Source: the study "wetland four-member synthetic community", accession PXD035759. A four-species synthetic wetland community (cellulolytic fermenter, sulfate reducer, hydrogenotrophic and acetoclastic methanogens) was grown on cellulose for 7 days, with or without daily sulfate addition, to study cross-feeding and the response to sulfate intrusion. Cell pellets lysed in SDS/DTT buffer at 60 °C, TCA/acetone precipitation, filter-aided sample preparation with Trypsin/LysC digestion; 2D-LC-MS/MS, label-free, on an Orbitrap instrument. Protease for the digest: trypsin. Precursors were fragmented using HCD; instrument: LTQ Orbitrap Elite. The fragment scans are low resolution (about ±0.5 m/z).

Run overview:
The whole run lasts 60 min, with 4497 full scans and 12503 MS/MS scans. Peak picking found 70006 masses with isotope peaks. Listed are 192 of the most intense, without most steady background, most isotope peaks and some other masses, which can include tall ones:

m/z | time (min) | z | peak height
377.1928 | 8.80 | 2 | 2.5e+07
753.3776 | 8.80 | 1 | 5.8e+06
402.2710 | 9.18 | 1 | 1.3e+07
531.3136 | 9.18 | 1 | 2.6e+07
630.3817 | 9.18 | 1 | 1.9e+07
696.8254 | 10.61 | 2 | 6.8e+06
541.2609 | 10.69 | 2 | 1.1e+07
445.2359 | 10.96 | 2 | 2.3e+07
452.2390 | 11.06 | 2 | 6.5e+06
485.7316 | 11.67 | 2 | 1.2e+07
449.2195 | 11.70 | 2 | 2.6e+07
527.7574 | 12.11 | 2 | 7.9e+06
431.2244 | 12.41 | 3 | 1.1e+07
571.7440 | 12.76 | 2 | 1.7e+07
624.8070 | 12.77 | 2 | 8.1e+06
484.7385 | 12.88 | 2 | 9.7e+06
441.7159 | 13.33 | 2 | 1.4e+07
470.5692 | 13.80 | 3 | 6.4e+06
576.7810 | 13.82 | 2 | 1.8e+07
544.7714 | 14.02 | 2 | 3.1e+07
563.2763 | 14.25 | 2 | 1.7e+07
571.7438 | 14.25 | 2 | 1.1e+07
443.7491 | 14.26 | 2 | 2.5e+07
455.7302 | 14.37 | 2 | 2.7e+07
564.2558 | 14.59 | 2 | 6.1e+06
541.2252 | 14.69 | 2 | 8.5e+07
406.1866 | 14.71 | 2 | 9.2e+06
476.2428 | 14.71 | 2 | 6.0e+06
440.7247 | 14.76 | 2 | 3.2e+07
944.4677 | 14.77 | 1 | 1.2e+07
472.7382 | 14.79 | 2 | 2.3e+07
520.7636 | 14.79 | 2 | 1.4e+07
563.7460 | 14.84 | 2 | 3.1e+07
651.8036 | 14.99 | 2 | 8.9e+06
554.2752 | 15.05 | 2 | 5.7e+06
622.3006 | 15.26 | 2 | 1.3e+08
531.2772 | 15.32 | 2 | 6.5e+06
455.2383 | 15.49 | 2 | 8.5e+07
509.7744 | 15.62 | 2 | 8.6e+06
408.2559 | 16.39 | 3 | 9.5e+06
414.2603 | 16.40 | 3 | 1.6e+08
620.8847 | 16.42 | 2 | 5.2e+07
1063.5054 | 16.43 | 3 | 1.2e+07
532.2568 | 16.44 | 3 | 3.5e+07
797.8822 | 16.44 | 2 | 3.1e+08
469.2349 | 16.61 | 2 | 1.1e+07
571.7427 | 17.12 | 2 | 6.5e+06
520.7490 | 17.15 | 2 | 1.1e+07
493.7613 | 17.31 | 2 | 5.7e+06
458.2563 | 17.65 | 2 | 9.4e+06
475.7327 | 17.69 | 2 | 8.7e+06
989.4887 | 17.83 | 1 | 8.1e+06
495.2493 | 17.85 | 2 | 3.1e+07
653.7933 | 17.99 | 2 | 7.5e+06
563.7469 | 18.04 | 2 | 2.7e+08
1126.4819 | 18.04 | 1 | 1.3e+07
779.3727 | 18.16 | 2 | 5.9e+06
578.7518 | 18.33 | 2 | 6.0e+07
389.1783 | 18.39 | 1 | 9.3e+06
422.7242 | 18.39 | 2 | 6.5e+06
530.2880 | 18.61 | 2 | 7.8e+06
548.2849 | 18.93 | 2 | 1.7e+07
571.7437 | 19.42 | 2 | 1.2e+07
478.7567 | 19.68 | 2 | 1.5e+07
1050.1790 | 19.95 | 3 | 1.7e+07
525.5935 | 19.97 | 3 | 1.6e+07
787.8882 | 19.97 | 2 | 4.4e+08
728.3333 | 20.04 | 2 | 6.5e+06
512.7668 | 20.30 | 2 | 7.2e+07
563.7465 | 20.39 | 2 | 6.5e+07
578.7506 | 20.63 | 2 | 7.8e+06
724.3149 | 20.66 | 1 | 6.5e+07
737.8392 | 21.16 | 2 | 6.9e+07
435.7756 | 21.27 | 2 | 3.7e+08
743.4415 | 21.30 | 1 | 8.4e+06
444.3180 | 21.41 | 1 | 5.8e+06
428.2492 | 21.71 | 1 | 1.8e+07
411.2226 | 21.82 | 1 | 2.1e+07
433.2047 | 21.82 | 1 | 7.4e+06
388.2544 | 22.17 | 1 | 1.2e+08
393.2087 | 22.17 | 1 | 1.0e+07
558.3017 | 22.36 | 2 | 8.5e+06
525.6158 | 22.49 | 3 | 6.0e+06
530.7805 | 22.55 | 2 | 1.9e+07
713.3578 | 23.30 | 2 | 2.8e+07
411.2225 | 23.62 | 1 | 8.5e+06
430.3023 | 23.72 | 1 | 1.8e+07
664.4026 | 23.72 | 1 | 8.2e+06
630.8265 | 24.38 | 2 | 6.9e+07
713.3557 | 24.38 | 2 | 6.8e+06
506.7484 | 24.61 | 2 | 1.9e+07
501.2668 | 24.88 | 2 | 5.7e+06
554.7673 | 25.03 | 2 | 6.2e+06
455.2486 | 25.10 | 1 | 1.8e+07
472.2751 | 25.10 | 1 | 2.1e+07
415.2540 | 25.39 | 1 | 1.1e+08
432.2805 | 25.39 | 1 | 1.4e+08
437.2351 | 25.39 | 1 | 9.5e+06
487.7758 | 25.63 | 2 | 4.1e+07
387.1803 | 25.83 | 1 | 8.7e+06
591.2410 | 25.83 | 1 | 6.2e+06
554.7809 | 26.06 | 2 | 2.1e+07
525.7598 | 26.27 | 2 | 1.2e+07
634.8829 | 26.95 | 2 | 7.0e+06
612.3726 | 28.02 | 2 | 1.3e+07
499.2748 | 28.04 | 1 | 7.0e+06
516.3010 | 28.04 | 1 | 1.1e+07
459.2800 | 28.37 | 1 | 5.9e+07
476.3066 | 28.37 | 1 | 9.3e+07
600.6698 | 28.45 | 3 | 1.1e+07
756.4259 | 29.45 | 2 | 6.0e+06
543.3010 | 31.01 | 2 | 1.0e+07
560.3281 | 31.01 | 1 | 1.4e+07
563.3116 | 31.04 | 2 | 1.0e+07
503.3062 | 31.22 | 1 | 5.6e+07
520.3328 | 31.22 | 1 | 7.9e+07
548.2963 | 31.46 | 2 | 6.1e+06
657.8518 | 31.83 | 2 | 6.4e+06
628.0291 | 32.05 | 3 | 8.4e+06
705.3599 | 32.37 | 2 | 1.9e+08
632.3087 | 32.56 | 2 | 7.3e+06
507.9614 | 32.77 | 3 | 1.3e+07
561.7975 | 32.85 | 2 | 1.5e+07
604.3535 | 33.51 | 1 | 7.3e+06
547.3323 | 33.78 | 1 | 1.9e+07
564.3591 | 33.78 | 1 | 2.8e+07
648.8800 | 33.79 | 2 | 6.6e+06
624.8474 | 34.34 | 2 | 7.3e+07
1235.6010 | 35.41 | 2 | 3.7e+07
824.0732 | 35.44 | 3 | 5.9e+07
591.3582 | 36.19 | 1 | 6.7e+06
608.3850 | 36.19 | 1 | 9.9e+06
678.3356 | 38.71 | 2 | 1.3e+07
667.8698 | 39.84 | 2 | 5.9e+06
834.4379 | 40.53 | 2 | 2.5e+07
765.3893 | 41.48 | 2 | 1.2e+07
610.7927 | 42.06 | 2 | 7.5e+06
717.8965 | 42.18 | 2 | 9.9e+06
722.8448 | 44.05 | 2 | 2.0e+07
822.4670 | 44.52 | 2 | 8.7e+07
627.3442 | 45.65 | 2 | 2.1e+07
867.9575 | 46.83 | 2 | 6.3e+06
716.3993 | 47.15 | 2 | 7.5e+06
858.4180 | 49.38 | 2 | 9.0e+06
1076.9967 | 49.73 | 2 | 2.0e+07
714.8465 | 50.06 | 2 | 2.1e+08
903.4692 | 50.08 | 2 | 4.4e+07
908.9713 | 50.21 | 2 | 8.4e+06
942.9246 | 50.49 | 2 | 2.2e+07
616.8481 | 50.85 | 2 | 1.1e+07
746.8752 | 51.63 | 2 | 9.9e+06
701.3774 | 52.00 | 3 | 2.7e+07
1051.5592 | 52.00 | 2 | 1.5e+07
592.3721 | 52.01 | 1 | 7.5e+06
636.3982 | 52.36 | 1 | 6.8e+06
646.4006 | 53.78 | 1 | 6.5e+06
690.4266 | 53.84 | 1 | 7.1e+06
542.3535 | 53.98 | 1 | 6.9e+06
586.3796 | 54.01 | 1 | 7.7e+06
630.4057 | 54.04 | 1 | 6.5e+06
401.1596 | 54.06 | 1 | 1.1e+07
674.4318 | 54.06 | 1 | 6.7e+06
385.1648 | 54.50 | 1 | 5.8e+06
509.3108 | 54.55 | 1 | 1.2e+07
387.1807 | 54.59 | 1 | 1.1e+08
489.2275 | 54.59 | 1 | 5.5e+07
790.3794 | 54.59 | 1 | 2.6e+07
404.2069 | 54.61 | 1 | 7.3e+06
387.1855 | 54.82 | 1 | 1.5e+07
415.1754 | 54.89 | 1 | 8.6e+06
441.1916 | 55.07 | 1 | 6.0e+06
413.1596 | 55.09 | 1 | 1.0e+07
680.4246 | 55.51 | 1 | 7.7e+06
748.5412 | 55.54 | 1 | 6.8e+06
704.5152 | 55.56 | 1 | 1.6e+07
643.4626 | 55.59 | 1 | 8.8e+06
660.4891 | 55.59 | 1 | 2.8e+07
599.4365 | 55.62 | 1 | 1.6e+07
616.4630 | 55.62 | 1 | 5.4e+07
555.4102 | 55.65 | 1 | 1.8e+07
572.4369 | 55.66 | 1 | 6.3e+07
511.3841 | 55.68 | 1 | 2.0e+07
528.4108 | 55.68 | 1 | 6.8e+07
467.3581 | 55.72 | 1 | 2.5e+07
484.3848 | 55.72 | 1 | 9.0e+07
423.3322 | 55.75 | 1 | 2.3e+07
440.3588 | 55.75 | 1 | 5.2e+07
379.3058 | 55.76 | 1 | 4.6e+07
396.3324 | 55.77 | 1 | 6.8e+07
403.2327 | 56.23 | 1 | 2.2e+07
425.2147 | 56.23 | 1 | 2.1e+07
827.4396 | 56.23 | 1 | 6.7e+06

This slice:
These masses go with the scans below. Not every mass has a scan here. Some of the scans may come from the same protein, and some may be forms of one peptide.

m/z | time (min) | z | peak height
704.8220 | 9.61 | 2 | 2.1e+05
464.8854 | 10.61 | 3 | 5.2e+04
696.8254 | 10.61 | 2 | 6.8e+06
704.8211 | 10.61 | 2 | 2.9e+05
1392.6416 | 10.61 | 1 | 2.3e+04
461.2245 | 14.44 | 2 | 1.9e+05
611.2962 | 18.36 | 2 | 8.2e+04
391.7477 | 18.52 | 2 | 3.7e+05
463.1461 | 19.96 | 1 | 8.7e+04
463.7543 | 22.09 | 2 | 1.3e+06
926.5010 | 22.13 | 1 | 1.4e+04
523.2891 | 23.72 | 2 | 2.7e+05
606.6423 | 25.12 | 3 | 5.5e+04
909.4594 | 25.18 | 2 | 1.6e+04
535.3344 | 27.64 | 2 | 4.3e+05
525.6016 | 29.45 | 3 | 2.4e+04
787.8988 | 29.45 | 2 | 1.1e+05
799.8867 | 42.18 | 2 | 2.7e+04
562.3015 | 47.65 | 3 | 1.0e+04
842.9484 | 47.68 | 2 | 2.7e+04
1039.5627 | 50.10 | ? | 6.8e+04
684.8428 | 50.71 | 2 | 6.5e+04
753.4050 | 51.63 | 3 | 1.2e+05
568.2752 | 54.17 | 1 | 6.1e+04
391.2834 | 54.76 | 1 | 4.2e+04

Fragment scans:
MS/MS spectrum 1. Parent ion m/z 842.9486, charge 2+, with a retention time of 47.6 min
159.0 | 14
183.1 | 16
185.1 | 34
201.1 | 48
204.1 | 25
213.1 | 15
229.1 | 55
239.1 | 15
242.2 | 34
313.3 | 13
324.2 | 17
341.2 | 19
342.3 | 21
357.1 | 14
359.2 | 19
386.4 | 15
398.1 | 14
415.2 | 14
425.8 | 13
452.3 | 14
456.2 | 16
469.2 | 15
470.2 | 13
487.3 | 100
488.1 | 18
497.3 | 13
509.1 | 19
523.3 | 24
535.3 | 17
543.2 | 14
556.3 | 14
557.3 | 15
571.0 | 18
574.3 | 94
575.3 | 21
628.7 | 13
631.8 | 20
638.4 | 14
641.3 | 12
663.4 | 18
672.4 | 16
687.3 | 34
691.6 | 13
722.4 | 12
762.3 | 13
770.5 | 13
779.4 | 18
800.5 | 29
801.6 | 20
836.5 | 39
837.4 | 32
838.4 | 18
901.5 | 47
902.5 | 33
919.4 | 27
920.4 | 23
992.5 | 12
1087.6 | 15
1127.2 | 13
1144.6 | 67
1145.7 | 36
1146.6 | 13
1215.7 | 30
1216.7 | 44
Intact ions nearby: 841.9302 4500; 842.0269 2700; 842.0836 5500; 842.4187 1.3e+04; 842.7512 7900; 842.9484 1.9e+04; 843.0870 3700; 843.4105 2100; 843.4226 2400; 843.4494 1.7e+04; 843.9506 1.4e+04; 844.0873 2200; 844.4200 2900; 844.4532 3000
Assignments: 487.3 y5, 574.3 y6, 1144.6 y11, 229.1 b2, 201.1 a2, 901.5 y9, 1145.7 y11 isotope, 687.3 y7, 902.5 y9 isotope, 1215.7 y12, 800.5 y8, 204.1 y2, 523.3 b5-H2O, 342.3 b3, 575.3 y6 isotope, 488.1 y5 isotope, 324.2 b3-H2O, 672.4 y13^2+, 557.3 y6-NH3, 1087.6 y10, 556.3 y6-H2O, 452.3 b4-H2O
Candidate peptides:
1. EVLQAGWTLISPADGK - 0.99

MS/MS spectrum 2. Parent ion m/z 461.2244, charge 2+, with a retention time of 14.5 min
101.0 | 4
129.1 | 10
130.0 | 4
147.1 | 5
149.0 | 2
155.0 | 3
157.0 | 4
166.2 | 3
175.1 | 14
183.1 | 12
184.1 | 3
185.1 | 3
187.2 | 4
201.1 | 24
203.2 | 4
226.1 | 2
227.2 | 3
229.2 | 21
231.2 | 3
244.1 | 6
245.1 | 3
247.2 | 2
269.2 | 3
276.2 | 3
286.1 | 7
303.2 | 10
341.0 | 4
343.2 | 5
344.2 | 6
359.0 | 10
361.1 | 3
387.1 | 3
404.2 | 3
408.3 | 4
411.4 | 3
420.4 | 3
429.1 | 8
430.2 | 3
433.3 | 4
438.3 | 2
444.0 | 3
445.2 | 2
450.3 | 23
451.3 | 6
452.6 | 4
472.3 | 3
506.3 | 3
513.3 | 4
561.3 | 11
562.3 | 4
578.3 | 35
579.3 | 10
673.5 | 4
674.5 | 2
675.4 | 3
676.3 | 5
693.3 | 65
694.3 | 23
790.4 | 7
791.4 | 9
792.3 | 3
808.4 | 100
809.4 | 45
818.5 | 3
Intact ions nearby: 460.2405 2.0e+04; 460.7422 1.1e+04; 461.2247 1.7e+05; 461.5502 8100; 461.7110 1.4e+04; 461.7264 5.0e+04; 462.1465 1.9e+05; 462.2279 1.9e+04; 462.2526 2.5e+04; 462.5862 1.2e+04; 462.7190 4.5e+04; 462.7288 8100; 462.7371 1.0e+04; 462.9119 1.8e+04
Assignments: 808.4 y6, 693.3 y5, 809.4 y6 isotope, 578.3 y4, 201.1 a2, 450.3 y3, 694.3 y5 isotope, 229.2 b2, 175.1 y1, 561.3 y4-NH3, 579.3 y4 isotope, 303.2 y2, 791.4 y6-NH3, 790.4 y6-H2O, 286.1 y2-NH3, 451.3 y3 isotope, 344.2 b3, 676.3 y5-NH3, 562.3 y4-NH3 isotope, 433.3 y3-NH3, 792.3 y6-NH3 isotope, 675.4 y5-H2O, 472.3 b4
Candidate peptides:
1. IDDQFQR - 0.99

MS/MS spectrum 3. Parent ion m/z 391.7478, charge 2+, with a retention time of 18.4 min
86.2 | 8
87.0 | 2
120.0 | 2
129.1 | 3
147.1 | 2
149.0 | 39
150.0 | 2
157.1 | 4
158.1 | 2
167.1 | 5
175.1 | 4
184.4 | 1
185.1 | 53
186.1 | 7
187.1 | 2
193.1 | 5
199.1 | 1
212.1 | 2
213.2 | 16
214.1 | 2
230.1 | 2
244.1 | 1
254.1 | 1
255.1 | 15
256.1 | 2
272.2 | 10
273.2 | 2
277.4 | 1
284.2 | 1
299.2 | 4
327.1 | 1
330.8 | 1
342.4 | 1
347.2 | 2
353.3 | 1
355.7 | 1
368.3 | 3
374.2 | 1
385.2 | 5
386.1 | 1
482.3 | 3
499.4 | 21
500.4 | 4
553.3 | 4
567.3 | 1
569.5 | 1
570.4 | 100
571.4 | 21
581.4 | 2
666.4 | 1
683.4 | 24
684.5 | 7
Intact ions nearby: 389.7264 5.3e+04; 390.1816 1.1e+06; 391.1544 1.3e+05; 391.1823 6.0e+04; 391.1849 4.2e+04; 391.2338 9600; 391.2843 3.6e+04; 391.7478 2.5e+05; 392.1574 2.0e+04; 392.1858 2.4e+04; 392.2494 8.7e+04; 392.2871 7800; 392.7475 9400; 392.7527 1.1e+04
Assignments: 570.4 y5, 185.1 a2, 683.4 y6, 499.4 y4, 571.4 y5 isotope, 213.2 b2, 255.1 y2-NH3, 272.2 y2, 86.2 immonium L/I, 684.5 y6 isotope, 385.2 y3, 157.1 y1-H2O, 553.3 y5-NH3, 175.1 y1, 500.4 y4 isotope, 368.3 y3-NH3, 482.3 y4-NH3, 386.1 y3 isotope
Candidate peptides:
1. VLANLPR - 0.99

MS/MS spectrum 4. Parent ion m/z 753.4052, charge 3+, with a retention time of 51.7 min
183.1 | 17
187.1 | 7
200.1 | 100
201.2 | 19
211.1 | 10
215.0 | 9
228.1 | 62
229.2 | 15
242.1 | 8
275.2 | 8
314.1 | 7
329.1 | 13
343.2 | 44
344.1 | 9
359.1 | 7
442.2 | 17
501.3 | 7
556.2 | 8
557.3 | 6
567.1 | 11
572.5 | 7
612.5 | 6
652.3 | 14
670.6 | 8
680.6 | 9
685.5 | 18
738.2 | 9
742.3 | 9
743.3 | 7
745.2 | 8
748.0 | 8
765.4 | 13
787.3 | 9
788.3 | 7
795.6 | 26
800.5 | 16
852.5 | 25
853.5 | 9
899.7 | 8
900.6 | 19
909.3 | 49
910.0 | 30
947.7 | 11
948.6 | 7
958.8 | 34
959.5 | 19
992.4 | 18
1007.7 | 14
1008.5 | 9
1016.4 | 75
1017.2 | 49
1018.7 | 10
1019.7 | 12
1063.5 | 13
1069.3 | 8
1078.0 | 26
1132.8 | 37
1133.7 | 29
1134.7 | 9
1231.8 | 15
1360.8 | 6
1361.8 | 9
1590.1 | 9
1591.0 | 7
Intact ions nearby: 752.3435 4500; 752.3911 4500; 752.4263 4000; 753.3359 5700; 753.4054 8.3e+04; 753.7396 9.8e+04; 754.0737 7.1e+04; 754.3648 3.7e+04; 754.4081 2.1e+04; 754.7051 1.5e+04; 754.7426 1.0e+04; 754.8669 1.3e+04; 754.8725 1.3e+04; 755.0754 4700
Assignments: 200.1 a2, 1016.4 y18^2+, 228.1 b2, 909.3 y16^2+, 343.2 b3, 1132.8 y10, 958.8 y17^2+, 1133.7 y10 isotope, 795.6 y14^2+, 852.5 y15^2+, 685.5 y6, 992.4 b18^2+, 442.2 b4, 800.5 y7, 1231.8 y11, 652.3 b6-NH3, 947.7 y8, 567.1 y10^2+, 1018.7 y9, 211.1 b2-NH3, 738.2 y13^2+, 556.2 b5, 275.2 y2, 572.5 y5, 948.6 y8 isotope, 501.3 y4, 1360.8 y12
Candidate peptides:
1. NLDVNLDNEVNAFDLAILKK - 0.99

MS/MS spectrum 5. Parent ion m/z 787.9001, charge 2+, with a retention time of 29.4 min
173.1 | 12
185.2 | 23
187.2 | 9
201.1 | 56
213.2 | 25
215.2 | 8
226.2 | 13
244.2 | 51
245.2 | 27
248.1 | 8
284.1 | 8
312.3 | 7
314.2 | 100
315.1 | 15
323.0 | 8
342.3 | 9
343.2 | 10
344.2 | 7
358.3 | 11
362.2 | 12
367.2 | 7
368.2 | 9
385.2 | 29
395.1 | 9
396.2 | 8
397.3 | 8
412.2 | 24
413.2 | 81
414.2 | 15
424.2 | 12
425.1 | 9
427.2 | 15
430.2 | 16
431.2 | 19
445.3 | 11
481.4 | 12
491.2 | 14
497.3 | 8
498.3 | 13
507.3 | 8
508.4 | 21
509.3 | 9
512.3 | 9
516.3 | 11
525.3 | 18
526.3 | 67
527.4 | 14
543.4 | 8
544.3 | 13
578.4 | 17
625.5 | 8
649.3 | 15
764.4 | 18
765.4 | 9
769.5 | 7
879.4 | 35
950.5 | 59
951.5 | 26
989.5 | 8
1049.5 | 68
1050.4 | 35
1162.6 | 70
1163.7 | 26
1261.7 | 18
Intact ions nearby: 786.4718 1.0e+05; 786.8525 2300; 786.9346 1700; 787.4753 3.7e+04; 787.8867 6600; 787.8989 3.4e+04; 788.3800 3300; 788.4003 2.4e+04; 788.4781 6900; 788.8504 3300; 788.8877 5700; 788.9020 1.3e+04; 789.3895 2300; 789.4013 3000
Assignments: 314.2 b3, 413.2 b4, 1162.6 y11, 1049.5 y10, 526.3 b5, 950.5 y9, 201.1 b2, 1050.4 y10 isotope, 879.4 y8, 385.2 a4, 1163.7 y11 isotope, 951.5 y9 isotope, 508.4 b5-H2O, 525.3 y10^2+, 1261.7 y12, 764.4 y7, 578.4 y5, 414.2 b4 isotope, 649.3 y6, 491.2 y4, 527.4 b5 isotope, 498.3 a5, 173.1 a2, 362.2 y3, 765.4 y7 isotope, 509.3 b5-H2O isotope, 248.1 y2, 625.5 b6
Candidate peptides:
1. AELVIVADDASENTK - 0.99

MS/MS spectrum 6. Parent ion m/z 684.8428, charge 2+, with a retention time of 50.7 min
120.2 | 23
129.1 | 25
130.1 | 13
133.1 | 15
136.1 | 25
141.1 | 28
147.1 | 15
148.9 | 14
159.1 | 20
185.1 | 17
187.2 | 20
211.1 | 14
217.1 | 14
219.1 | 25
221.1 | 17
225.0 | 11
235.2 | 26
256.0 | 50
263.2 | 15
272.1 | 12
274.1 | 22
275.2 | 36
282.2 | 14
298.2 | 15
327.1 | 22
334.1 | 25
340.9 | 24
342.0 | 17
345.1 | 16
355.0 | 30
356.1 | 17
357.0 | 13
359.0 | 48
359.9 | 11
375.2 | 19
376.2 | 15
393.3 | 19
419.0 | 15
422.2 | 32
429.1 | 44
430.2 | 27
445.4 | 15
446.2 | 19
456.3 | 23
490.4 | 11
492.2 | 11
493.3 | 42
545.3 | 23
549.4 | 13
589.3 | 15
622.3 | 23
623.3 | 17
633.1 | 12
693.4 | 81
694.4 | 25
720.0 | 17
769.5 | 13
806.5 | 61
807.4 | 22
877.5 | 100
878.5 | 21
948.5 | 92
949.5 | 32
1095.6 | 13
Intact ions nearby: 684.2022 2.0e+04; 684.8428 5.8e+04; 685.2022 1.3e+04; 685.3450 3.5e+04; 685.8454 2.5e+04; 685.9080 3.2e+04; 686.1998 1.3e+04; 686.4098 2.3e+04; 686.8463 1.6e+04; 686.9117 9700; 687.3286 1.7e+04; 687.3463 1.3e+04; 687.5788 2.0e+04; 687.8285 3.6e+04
Assignments: 877.5 y9, 948.5 y10, 693.4 y7, 806.5 y8, 256.0 b3-H2O, 493.3 y5, 275.2 y3, 422.2 y4, 949.5 y10 isotope, 141.1 b2-H2O, 694.4 y7 isotope, 129.1 y1-H2O, 120.2 immonium F, 545.3 b6-H2O, 622.3 y6, 274.1 b3, 807.4 y8 isotope, 878.5 y9 isotope, 159.1 b2, 147.1 y1, 1095.6 y11, 492.2 b5
Candidate peptides:
1. GTDFAALAEAFGAK - 0.99

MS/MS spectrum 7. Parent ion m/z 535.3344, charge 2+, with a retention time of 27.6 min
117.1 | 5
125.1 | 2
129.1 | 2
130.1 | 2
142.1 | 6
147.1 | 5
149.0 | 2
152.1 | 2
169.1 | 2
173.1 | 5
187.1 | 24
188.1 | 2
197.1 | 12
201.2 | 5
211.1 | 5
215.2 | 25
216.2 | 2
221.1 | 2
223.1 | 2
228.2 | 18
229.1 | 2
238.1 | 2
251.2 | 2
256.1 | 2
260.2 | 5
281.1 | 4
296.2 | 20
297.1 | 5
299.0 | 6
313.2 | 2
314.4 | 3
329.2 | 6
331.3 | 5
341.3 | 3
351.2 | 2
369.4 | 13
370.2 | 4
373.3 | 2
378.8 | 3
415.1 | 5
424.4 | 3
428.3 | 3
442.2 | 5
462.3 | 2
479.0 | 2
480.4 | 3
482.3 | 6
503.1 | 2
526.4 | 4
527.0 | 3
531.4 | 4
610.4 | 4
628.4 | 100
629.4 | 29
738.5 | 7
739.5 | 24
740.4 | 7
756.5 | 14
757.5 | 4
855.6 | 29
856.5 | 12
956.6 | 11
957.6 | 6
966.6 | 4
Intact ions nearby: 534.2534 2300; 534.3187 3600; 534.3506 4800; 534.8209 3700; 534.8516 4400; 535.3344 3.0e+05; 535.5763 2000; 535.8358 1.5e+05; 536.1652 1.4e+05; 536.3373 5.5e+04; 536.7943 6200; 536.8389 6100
Assignments: 628.4 y6, 855.6 y8, 629.4 y6 isotope, 215.2 b2, 739.5 y7-NH3, 187.1 a2, 296.2 b3-H2O, 756.5 y7, 197.1 b2-H2O, 856.5 y8 isotope, 956.6 y9, 738.5 y7-H2O, 740.4 y7-NH3 isotope, 957.6 y9 isotope, 147.1 y1, 260.2 y2, 442.2 b4, 757.5 y7 isotope, 610.4 y6-H2O, 531.4 y5, 526.4 p-H2O^2+, 428.3 y8^2+, 378.8 y7^2+, 424.4 b4-H2O, 373.3 y3, 129.1 y1-H2O
Candidate peptides:
1. LTVQPGTIIK - 0.99

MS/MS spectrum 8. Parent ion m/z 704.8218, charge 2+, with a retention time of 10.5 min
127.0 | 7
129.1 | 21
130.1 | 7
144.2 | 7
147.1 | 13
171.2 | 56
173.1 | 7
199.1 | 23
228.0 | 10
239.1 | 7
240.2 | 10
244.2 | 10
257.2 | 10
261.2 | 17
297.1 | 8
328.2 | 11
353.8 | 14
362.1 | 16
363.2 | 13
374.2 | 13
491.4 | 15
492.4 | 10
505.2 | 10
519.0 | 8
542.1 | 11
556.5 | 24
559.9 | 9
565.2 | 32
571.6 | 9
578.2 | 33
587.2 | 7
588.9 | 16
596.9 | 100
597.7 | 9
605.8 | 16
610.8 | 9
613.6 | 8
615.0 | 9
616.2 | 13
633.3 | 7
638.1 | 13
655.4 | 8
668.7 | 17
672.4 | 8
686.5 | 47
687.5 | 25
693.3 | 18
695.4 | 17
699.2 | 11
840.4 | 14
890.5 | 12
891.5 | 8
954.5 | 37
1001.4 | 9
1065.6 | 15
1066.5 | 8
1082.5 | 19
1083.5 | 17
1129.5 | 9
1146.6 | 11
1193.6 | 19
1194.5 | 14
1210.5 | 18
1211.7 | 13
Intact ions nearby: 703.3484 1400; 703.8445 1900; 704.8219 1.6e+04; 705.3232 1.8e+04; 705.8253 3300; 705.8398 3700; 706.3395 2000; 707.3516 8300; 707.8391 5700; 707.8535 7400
Assignments: 596.9 y10-H2O^2+, 171.2 a2, 954.5 y8, 578.2 y5, 199.1 b2, 129.1 y1-H2O, 1082.5 y9, 1193.6 y10-NH3, 693.3 y6, 1210.5 y10, 261.2 y2, 1083.5 y9 isotope, 605.8 y10^2+, 362.1 y3, 491.4 y4, 1194.5 y10-NH3 isotope, 840.4 y7, 1211.7 y10 isotope, 147.1 y1, 244.2 y2-NH3, 655.4 y11^2+
Candidate peptides:
1. VVQQNM[+15.9949]DSETNK - 0.99

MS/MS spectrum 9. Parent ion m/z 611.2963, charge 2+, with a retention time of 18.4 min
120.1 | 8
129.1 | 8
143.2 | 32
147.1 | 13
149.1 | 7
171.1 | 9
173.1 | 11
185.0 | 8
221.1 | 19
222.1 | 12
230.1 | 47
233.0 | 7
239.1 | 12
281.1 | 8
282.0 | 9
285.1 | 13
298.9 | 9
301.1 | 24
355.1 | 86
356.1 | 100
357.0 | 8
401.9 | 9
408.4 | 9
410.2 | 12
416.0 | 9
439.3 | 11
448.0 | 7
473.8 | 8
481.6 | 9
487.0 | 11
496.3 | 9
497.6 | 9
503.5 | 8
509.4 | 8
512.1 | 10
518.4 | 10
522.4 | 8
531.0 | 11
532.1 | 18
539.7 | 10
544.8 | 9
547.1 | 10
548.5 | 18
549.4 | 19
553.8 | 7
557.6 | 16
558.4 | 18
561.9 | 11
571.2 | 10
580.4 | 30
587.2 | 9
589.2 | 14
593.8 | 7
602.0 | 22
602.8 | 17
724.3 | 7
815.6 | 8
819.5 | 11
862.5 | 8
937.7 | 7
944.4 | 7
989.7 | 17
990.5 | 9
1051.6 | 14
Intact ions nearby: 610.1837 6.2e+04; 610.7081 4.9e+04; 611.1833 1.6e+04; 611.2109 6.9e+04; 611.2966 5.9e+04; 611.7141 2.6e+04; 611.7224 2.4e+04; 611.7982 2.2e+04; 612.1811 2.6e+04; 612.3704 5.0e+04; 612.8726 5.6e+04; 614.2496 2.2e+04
Assignments: 143.2 a2, 989.7 b9, 1051.6 y9, 285.1 b3, 171.1 b2, 587.2 y5, 233.0 y2, 724.3 y6, 937.7 y8
Candidate peptides:
1. GINVNHPEQVD - 0.98

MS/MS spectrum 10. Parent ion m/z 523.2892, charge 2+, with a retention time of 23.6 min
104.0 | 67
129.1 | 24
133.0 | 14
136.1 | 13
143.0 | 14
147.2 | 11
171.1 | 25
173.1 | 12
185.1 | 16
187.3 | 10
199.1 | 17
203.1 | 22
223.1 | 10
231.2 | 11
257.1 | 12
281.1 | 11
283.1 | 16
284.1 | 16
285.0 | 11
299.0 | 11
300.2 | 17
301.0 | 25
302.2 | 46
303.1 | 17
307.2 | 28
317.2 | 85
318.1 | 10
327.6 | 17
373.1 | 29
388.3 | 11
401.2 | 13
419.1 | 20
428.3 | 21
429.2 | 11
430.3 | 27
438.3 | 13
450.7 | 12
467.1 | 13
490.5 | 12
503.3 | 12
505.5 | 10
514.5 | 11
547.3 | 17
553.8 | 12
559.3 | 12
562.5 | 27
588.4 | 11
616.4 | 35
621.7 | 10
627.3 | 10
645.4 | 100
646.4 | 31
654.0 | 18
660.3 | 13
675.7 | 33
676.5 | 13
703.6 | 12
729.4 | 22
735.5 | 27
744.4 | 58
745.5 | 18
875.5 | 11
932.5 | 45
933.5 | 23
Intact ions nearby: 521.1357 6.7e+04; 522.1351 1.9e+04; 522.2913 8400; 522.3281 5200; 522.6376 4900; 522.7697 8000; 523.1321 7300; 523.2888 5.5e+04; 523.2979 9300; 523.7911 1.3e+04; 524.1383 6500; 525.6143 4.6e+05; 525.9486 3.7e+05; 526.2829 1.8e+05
Assignments: 645.4 y6, 317.2 y3, 104.0 immonium M, 744.4 y7, 302.2 b3, 932.5 y9, 616.4 b6, 646.4 y6 isotope, 430.3 y4, 171.1 b2, 933.5 y9 isotope, 729.4 b7, 203.1 y2-NH3, 745.5 y7 isotope, 300.2 y3-NH3, 133.0 y1, 438.3 y8^2+, 401.2 b4, 875.5 y8, 514.5 p-H2O^2+, 627.3 y6-H2O
Candidate peptides:
1. LGMVSKLPSN - 0.99

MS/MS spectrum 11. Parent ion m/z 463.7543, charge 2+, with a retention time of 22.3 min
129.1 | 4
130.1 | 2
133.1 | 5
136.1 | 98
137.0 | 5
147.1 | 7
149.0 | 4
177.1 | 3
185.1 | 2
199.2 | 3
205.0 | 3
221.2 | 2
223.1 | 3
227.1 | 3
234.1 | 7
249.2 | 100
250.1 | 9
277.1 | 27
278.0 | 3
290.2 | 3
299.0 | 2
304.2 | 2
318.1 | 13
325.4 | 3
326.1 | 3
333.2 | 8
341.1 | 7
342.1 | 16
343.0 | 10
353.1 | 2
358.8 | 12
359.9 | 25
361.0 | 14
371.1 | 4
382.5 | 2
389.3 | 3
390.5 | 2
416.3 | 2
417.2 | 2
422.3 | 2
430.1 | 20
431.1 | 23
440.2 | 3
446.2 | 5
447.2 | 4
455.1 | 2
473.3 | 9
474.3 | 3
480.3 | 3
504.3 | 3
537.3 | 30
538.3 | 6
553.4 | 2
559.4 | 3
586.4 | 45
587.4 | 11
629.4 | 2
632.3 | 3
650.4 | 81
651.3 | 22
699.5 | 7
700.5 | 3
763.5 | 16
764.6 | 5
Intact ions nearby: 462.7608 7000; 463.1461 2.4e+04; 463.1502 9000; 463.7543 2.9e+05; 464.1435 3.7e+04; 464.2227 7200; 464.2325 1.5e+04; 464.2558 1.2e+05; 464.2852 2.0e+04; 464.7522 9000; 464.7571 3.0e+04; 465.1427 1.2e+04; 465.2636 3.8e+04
Assignments: 249.2 a2, 650.4 y6, 537.3 y5, 277.1 b2, 651.3 y6 isotope, 763.5 y7, 333.2 y3, 234.1 y2, 147.1 y1, 538.3 y5 isotope, 764.6 y7 isotope, 129.1 y1-H2O, 480.3 y4, 632.3 y6-H2O
Candidate peptides:
1. YLLGM[+15.9949]VSK - 0.99

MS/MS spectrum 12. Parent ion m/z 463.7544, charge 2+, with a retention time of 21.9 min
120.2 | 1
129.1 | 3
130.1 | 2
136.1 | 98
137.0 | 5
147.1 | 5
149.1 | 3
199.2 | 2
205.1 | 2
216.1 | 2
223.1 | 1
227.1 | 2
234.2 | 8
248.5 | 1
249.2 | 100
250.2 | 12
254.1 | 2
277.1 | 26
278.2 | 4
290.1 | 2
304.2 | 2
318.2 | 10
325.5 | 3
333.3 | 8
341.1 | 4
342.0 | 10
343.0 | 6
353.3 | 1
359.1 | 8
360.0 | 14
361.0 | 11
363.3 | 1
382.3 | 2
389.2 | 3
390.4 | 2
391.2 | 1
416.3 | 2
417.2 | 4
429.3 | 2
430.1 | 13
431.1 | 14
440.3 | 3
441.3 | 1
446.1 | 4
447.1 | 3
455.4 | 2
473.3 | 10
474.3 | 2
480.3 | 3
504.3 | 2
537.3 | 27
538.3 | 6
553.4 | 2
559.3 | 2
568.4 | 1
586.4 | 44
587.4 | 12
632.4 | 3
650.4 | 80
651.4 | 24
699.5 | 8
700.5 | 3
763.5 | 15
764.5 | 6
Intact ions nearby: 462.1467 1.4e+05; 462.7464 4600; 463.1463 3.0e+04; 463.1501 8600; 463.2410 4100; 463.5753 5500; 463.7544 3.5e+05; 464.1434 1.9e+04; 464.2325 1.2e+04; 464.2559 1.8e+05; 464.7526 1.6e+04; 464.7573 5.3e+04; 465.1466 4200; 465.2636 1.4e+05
The same precursor as scan 11 and at about the same time. Shared peaks include scan 11's b2, y1, y2, y3, y4, y5, y6 and y7.
Assignments: 249.2 a2, 650.4 y6, 537.3 y5, 277.1 b2, 651.4 y6 isotope, 763.5 y7, 333.3 y3, 234.2 y2, 538.3 y5 isotope, 764.5 y7 isotope, 147.1 y1, 632.4 y6-H2O, 480.3 y4, 129.1 y1-H2O, 216.1 y2-H2O
Candidate peptides:
1. YLLGM[+15.9949]VSK - 0.99

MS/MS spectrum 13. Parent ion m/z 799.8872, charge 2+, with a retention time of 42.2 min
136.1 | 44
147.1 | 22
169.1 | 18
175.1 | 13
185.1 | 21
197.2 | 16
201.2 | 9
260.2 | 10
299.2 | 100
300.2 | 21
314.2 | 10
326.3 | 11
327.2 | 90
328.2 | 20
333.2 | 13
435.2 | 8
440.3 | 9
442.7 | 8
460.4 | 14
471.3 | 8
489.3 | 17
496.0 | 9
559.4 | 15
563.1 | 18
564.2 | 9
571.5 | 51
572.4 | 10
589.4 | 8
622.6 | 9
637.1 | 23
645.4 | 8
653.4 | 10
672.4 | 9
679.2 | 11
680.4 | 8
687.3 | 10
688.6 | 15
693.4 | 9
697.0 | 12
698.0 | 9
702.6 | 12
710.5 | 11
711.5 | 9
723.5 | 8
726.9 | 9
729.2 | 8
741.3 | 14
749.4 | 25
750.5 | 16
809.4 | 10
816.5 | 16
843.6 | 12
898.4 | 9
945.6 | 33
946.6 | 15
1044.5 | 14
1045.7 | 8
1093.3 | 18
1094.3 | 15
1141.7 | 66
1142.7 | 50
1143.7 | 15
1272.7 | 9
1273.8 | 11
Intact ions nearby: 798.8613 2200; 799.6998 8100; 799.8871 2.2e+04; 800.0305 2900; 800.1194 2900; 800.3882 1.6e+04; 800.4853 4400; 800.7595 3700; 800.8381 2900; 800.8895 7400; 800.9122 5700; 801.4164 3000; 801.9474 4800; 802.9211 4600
Assignments: 299.2 a2, 327.2 b2, 1141.7 y11, 571.5 y11^2+, 1142.7 y11 isotope, 945.6 y9, 637.1 y12^2+, 147.1 y1, 489.3 y4, 816.5 y8, 946.6 y9 isotope, 1044.5 y10, 333.2 y2, 702.6 y7, 1272.7 y12, 1045.7 y10 isotope, 645.4 y6, 471.3 y4-H2O
Candidate peptides:
1. YYMPVENGGVGVWK - 0.99

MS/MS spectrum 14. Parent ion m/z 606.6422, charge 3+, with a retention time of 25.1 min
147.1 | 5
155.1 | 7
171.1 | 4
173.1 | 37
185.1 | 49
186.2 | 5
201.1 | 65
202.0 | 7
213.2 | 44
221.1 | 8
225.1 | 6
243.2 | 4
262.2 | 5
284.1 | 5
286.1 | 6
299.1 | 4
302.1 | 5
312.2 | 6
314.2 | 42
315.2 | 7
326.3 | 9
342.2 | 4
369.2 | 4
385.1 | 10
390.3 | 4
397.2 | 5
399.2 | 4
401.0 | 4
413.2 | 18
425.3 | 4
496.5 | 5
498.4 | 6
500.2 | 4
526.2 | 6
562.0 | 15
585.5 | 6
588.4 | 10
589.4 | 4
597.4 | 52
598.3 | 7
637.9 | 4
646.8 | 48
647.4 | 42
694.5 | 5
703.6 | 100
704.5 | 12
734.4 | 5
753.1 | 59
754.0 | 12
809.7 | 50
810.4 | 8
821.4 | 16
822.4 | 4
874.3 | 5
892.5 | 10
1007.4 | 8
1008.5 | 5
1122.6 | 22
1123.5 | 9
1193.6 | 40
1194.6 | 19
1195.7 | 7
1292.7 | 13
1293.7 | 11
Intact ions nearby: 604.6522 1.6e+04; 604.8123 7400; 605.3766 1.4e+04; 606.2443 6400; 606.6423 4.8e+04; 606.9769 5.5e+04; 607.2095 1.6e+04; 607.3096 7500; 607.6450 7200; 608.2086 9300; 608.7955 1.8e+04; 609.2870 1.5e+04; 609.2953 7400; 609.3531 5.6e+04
Compared with scan 5, the neutral mass is about 243.12 Da heavier. Recurring here: that scan's b2, b3 and b4. Moved by the same mass: that scan's y4 to 734.4 (y6 here), y5 to 821.4 (y7 here), y6 to 892.5 (y8 here), y7 to 1007.4 (y9 here), y8 to 1122.6 (y10 here).
Assignments: 703.6 y13^2+, 201.1 b2, 753.1 y14^2+, 597.4 y11^2+, 809.7 y15^2+, 646.8 y12^2+, 314.2 b3, 1193.6 y11, 173.1 a2, 1122.6 y10, 1194.6 y11 isotope, 413.2 b4, 821.4 y7, 562.0 y10^2+, 1292.7 y12, 1293.7 y12 isotope, 588.4 y11-H2O^2+ or y5-NH3, 892.5 y8, 1123.5 y10 isotope, 1007.4 y9, 286.1 a3, 498.4 a5, 1008.5 y9 isotope, 694.5 y13-H2O^2+, 262.2 y2, 734.4 y6, 147.1 y1, 637.9 y12-H2O^2+, 822.4 y7 isotope, 390.3 y3
Candidate peptides:
1. AELVIVADDASENTKDK - 0.99

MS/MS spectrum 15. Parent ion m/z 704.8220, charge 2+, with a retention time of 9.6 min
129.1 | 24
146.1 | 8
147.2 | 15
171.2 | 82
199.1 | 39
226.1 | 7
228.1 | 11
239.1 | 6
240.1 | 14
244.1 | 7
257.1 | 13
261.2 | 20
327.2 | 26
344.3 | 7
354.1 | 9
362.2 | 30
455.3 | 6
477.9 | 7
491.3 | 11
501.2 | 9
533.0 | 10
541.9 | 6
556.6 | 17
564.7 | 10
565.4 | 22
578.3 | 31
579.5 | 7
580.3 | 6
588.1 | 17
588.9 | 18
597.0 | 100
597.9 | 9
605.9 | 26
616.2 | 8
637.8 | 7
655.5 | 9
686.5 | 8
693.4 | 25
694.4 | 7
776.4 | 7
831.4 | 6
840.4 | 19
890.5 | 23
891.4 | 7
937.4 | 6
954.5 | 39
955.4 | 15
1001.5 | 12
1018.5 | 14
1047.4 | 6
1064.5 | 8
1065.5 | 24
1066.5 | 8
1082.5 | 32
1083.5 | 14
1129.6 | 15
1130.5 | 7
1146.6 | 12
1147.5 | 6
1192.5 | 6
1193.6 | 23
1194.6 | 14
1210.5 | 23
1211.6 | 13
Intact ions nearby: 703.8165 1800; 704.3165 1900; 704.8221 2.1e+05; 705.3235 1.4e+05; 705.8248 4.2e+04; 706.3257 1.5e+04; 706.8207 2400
Same precursor as scan 8. Shared peaks include scan 8's y5, y6, y7, y8, y9, y10, y10^2+ and y11^2+.
Assignments: 597.0 y10-H2O^2+, 171.2 a2, 199.1 b2, 954.5 y8, 1082.5 y9, 578.3 y5, 362.2 y3, 605.9 y10^2+, 327.2 b3, 693.4 y6, 129.1 y1-H2O, 1065.5 y9-NH3, 1210.5 y10, 890.5 a8, 1193.6 y10-NH3, 261.2 y2, 840.4 y7, 147.2 y1, 955.4 y8 isotope, 1083.5 y9 isotope, 1194.6 y10-NH3 isotope, 1211.6 y10 isotope, 491.3 y4, 655.5 y11^2+, 1066.5 y9-NH3 isotope, 1064.5 y9-H2O, 344.3 y3-H2O, 579.5 y5 isotope, 694.4 y6 isotope, 477.9 y8^2+, 244.1 y2-NH3, 937.4 y8-NH3, 1047.4 b9, 1192.5 y10-H2O, 455.3 b4, 541.9 y9^2+, 831.4 b7
Candidate peptides:
1. VVQQNM[+15.9949]DSETNK - 0.99

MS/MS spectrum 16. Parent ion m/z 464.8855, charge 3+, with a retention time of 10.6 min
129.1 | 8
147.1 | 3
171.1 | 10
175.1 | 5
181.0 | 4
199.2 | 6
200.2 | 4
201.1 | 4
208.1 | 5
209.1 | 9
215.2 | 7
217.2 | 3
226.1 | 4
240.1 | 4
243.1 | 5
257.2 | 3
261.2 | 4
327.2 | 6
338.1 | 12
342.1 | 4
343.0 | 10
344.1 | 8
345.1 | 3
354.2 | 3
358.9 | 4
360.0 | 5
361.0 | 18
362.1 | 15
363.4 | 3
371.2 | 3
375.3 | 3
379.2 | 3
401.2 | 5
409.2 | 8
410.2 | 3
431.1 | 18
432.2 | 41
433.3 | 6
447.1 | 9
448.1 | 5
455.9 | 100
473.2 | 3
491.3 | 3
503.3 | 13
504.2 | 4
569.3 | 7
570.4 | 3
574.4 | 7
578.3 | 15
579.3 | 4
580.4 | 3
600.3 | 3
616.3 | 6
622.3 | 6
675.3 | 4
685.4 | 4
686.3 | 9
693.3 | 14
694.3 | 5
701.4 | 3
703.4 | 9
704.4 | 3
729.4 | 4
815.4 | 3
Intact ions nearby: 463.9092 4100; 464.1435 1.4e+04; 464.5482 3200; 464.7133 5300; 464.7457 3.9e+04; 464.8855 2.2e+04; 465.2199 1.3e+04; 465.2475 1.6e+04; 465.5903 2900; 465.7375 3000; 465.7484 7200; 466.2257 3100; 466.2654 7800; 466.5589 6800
Compared with scan 8, this peptide measures about 15.99 Da lighter. The peaks in common include scan 8's b2, y1, y2, y4, y5 and y6.
Assignments: 578.3 y5, 693.3 y6, 338.1 y6-H2O^2+, 171.1 a2, 129.1 y1-H2O, 569.3 b5, 327.2 b3, 199.2 b2, 694.3 y6 isotope, 243.1 y2-H2O, 261.2 y2, 579.3 y5 isotope, 147.1 y1, 491.3 y4, 570.4 b5 isotope, 815.4 b7, 473.2 y4-H2O
Candidate peptides:
1. VVQQNMDSETNK - 0.99

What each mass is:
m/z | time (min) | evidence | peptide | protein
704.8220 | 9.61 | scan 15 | VVQQNM[+15.9949]DSETNK | atpF
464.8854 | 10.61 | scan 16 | VVQQNMDSETNK | atpF
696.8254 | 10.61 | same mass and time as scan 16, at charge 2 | VVQQNMDSETNK | atpF
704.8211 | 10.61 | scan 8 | VVQQNM[+15.9949]DSETNK | atpF
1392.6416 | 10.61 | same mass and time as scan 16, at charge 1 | VVQQNMDSETNK | atpF
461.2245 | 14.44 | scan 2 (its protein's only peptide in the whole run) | IDDQFQR | Uncharacterized protein (B8I127) (rests on one peptide)
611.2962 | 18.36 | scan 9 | GINVNHPEQVD | Acetolactate synthase (B8I5B0)
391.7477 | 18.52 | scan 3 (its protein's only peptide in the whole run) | VLANLPR | non-reducing end alpha-L-arabinofuranosidase (B8I9D8) (rests on one peptide)
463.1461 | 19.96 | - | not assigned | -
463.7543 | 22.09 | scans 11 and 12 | YLLGM[+15.9949]VSK | celCCA
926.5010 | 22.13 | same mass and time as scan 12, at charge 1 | YLLGM[+15.9949]VSK | celCCA
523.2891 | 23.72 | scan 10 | LGMVSKLPSN | celCCA
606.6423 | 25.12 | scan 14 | AELVIVADDASENTKDK | Ribosomal protein L7Ae/L30e/S12e/Gadd45 (B8I6E6)
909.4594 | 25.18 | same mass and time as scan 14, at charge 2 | AELVIVADDASENTKDK | Ribosomal protein L7Ae/L30e/S12e/Gadd45 (B8I6E6)
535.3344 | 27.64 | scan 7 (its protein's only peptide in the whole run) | LTVQPGTIIK | Parallel beta-helix repeat protein (B8I3L5) (rests on one peptide)
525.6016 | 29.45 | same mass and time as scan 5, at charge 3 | AELVIVADDASENTK | Ribosomal protein L7Ae/L30e/S12e/Gadd45 (B8I6E6)
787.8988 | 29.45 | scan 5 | AELVIVADDASENTK | Ribosomal protein L7Ae/L30e/S12e/Gadd45 (B8I6E6)
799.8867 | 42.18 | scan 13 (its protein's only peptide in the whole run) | YYMPVENGGVGVWK | Extracellular solute-binding protein family 1 (B8I0N3) (rests on one peptide)
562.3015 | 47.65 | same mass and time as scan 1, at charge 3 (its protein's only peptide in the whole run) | EVLQAGWTLISPADGK | Cna protein B-type domain protein (F4BU06) (rests on one peptide)
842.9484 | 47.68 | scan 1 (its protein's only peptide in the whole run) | EVLQAGWTLISPADGK | Cna protein B-type domain protein (F4BU06) (rests on one peptide)
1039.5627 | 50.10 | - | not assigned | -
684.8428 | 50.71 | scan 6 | GTDFAALAEAFGAK | Acetolactate synthase (B8I5B0)
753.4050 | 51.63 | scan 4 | NLDVNLDNEVNAFDLAILKK | celCCA
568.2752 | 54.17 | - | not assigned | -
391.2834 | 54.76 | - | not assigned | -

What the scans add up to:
- Scans 4, 10, 11 and 12: 3 peptides of Endoglucanase A (celCCA, P17901). These scans cover residues 444-475 of its 475 residues.
- Scans 5 and 14: 2 peptides of Ribosomal protein L7Ae/L30e/S12e/Gadd45 (Ccel_0456, B8I6E6). These scans cover residues 33-49 of its 112 residues.
- Scans 6 and 9: 2 peptides of Acetolactate synthase (Ccel_0303, B8I5B0). These scans cover residues 493-517 of its 559 residues.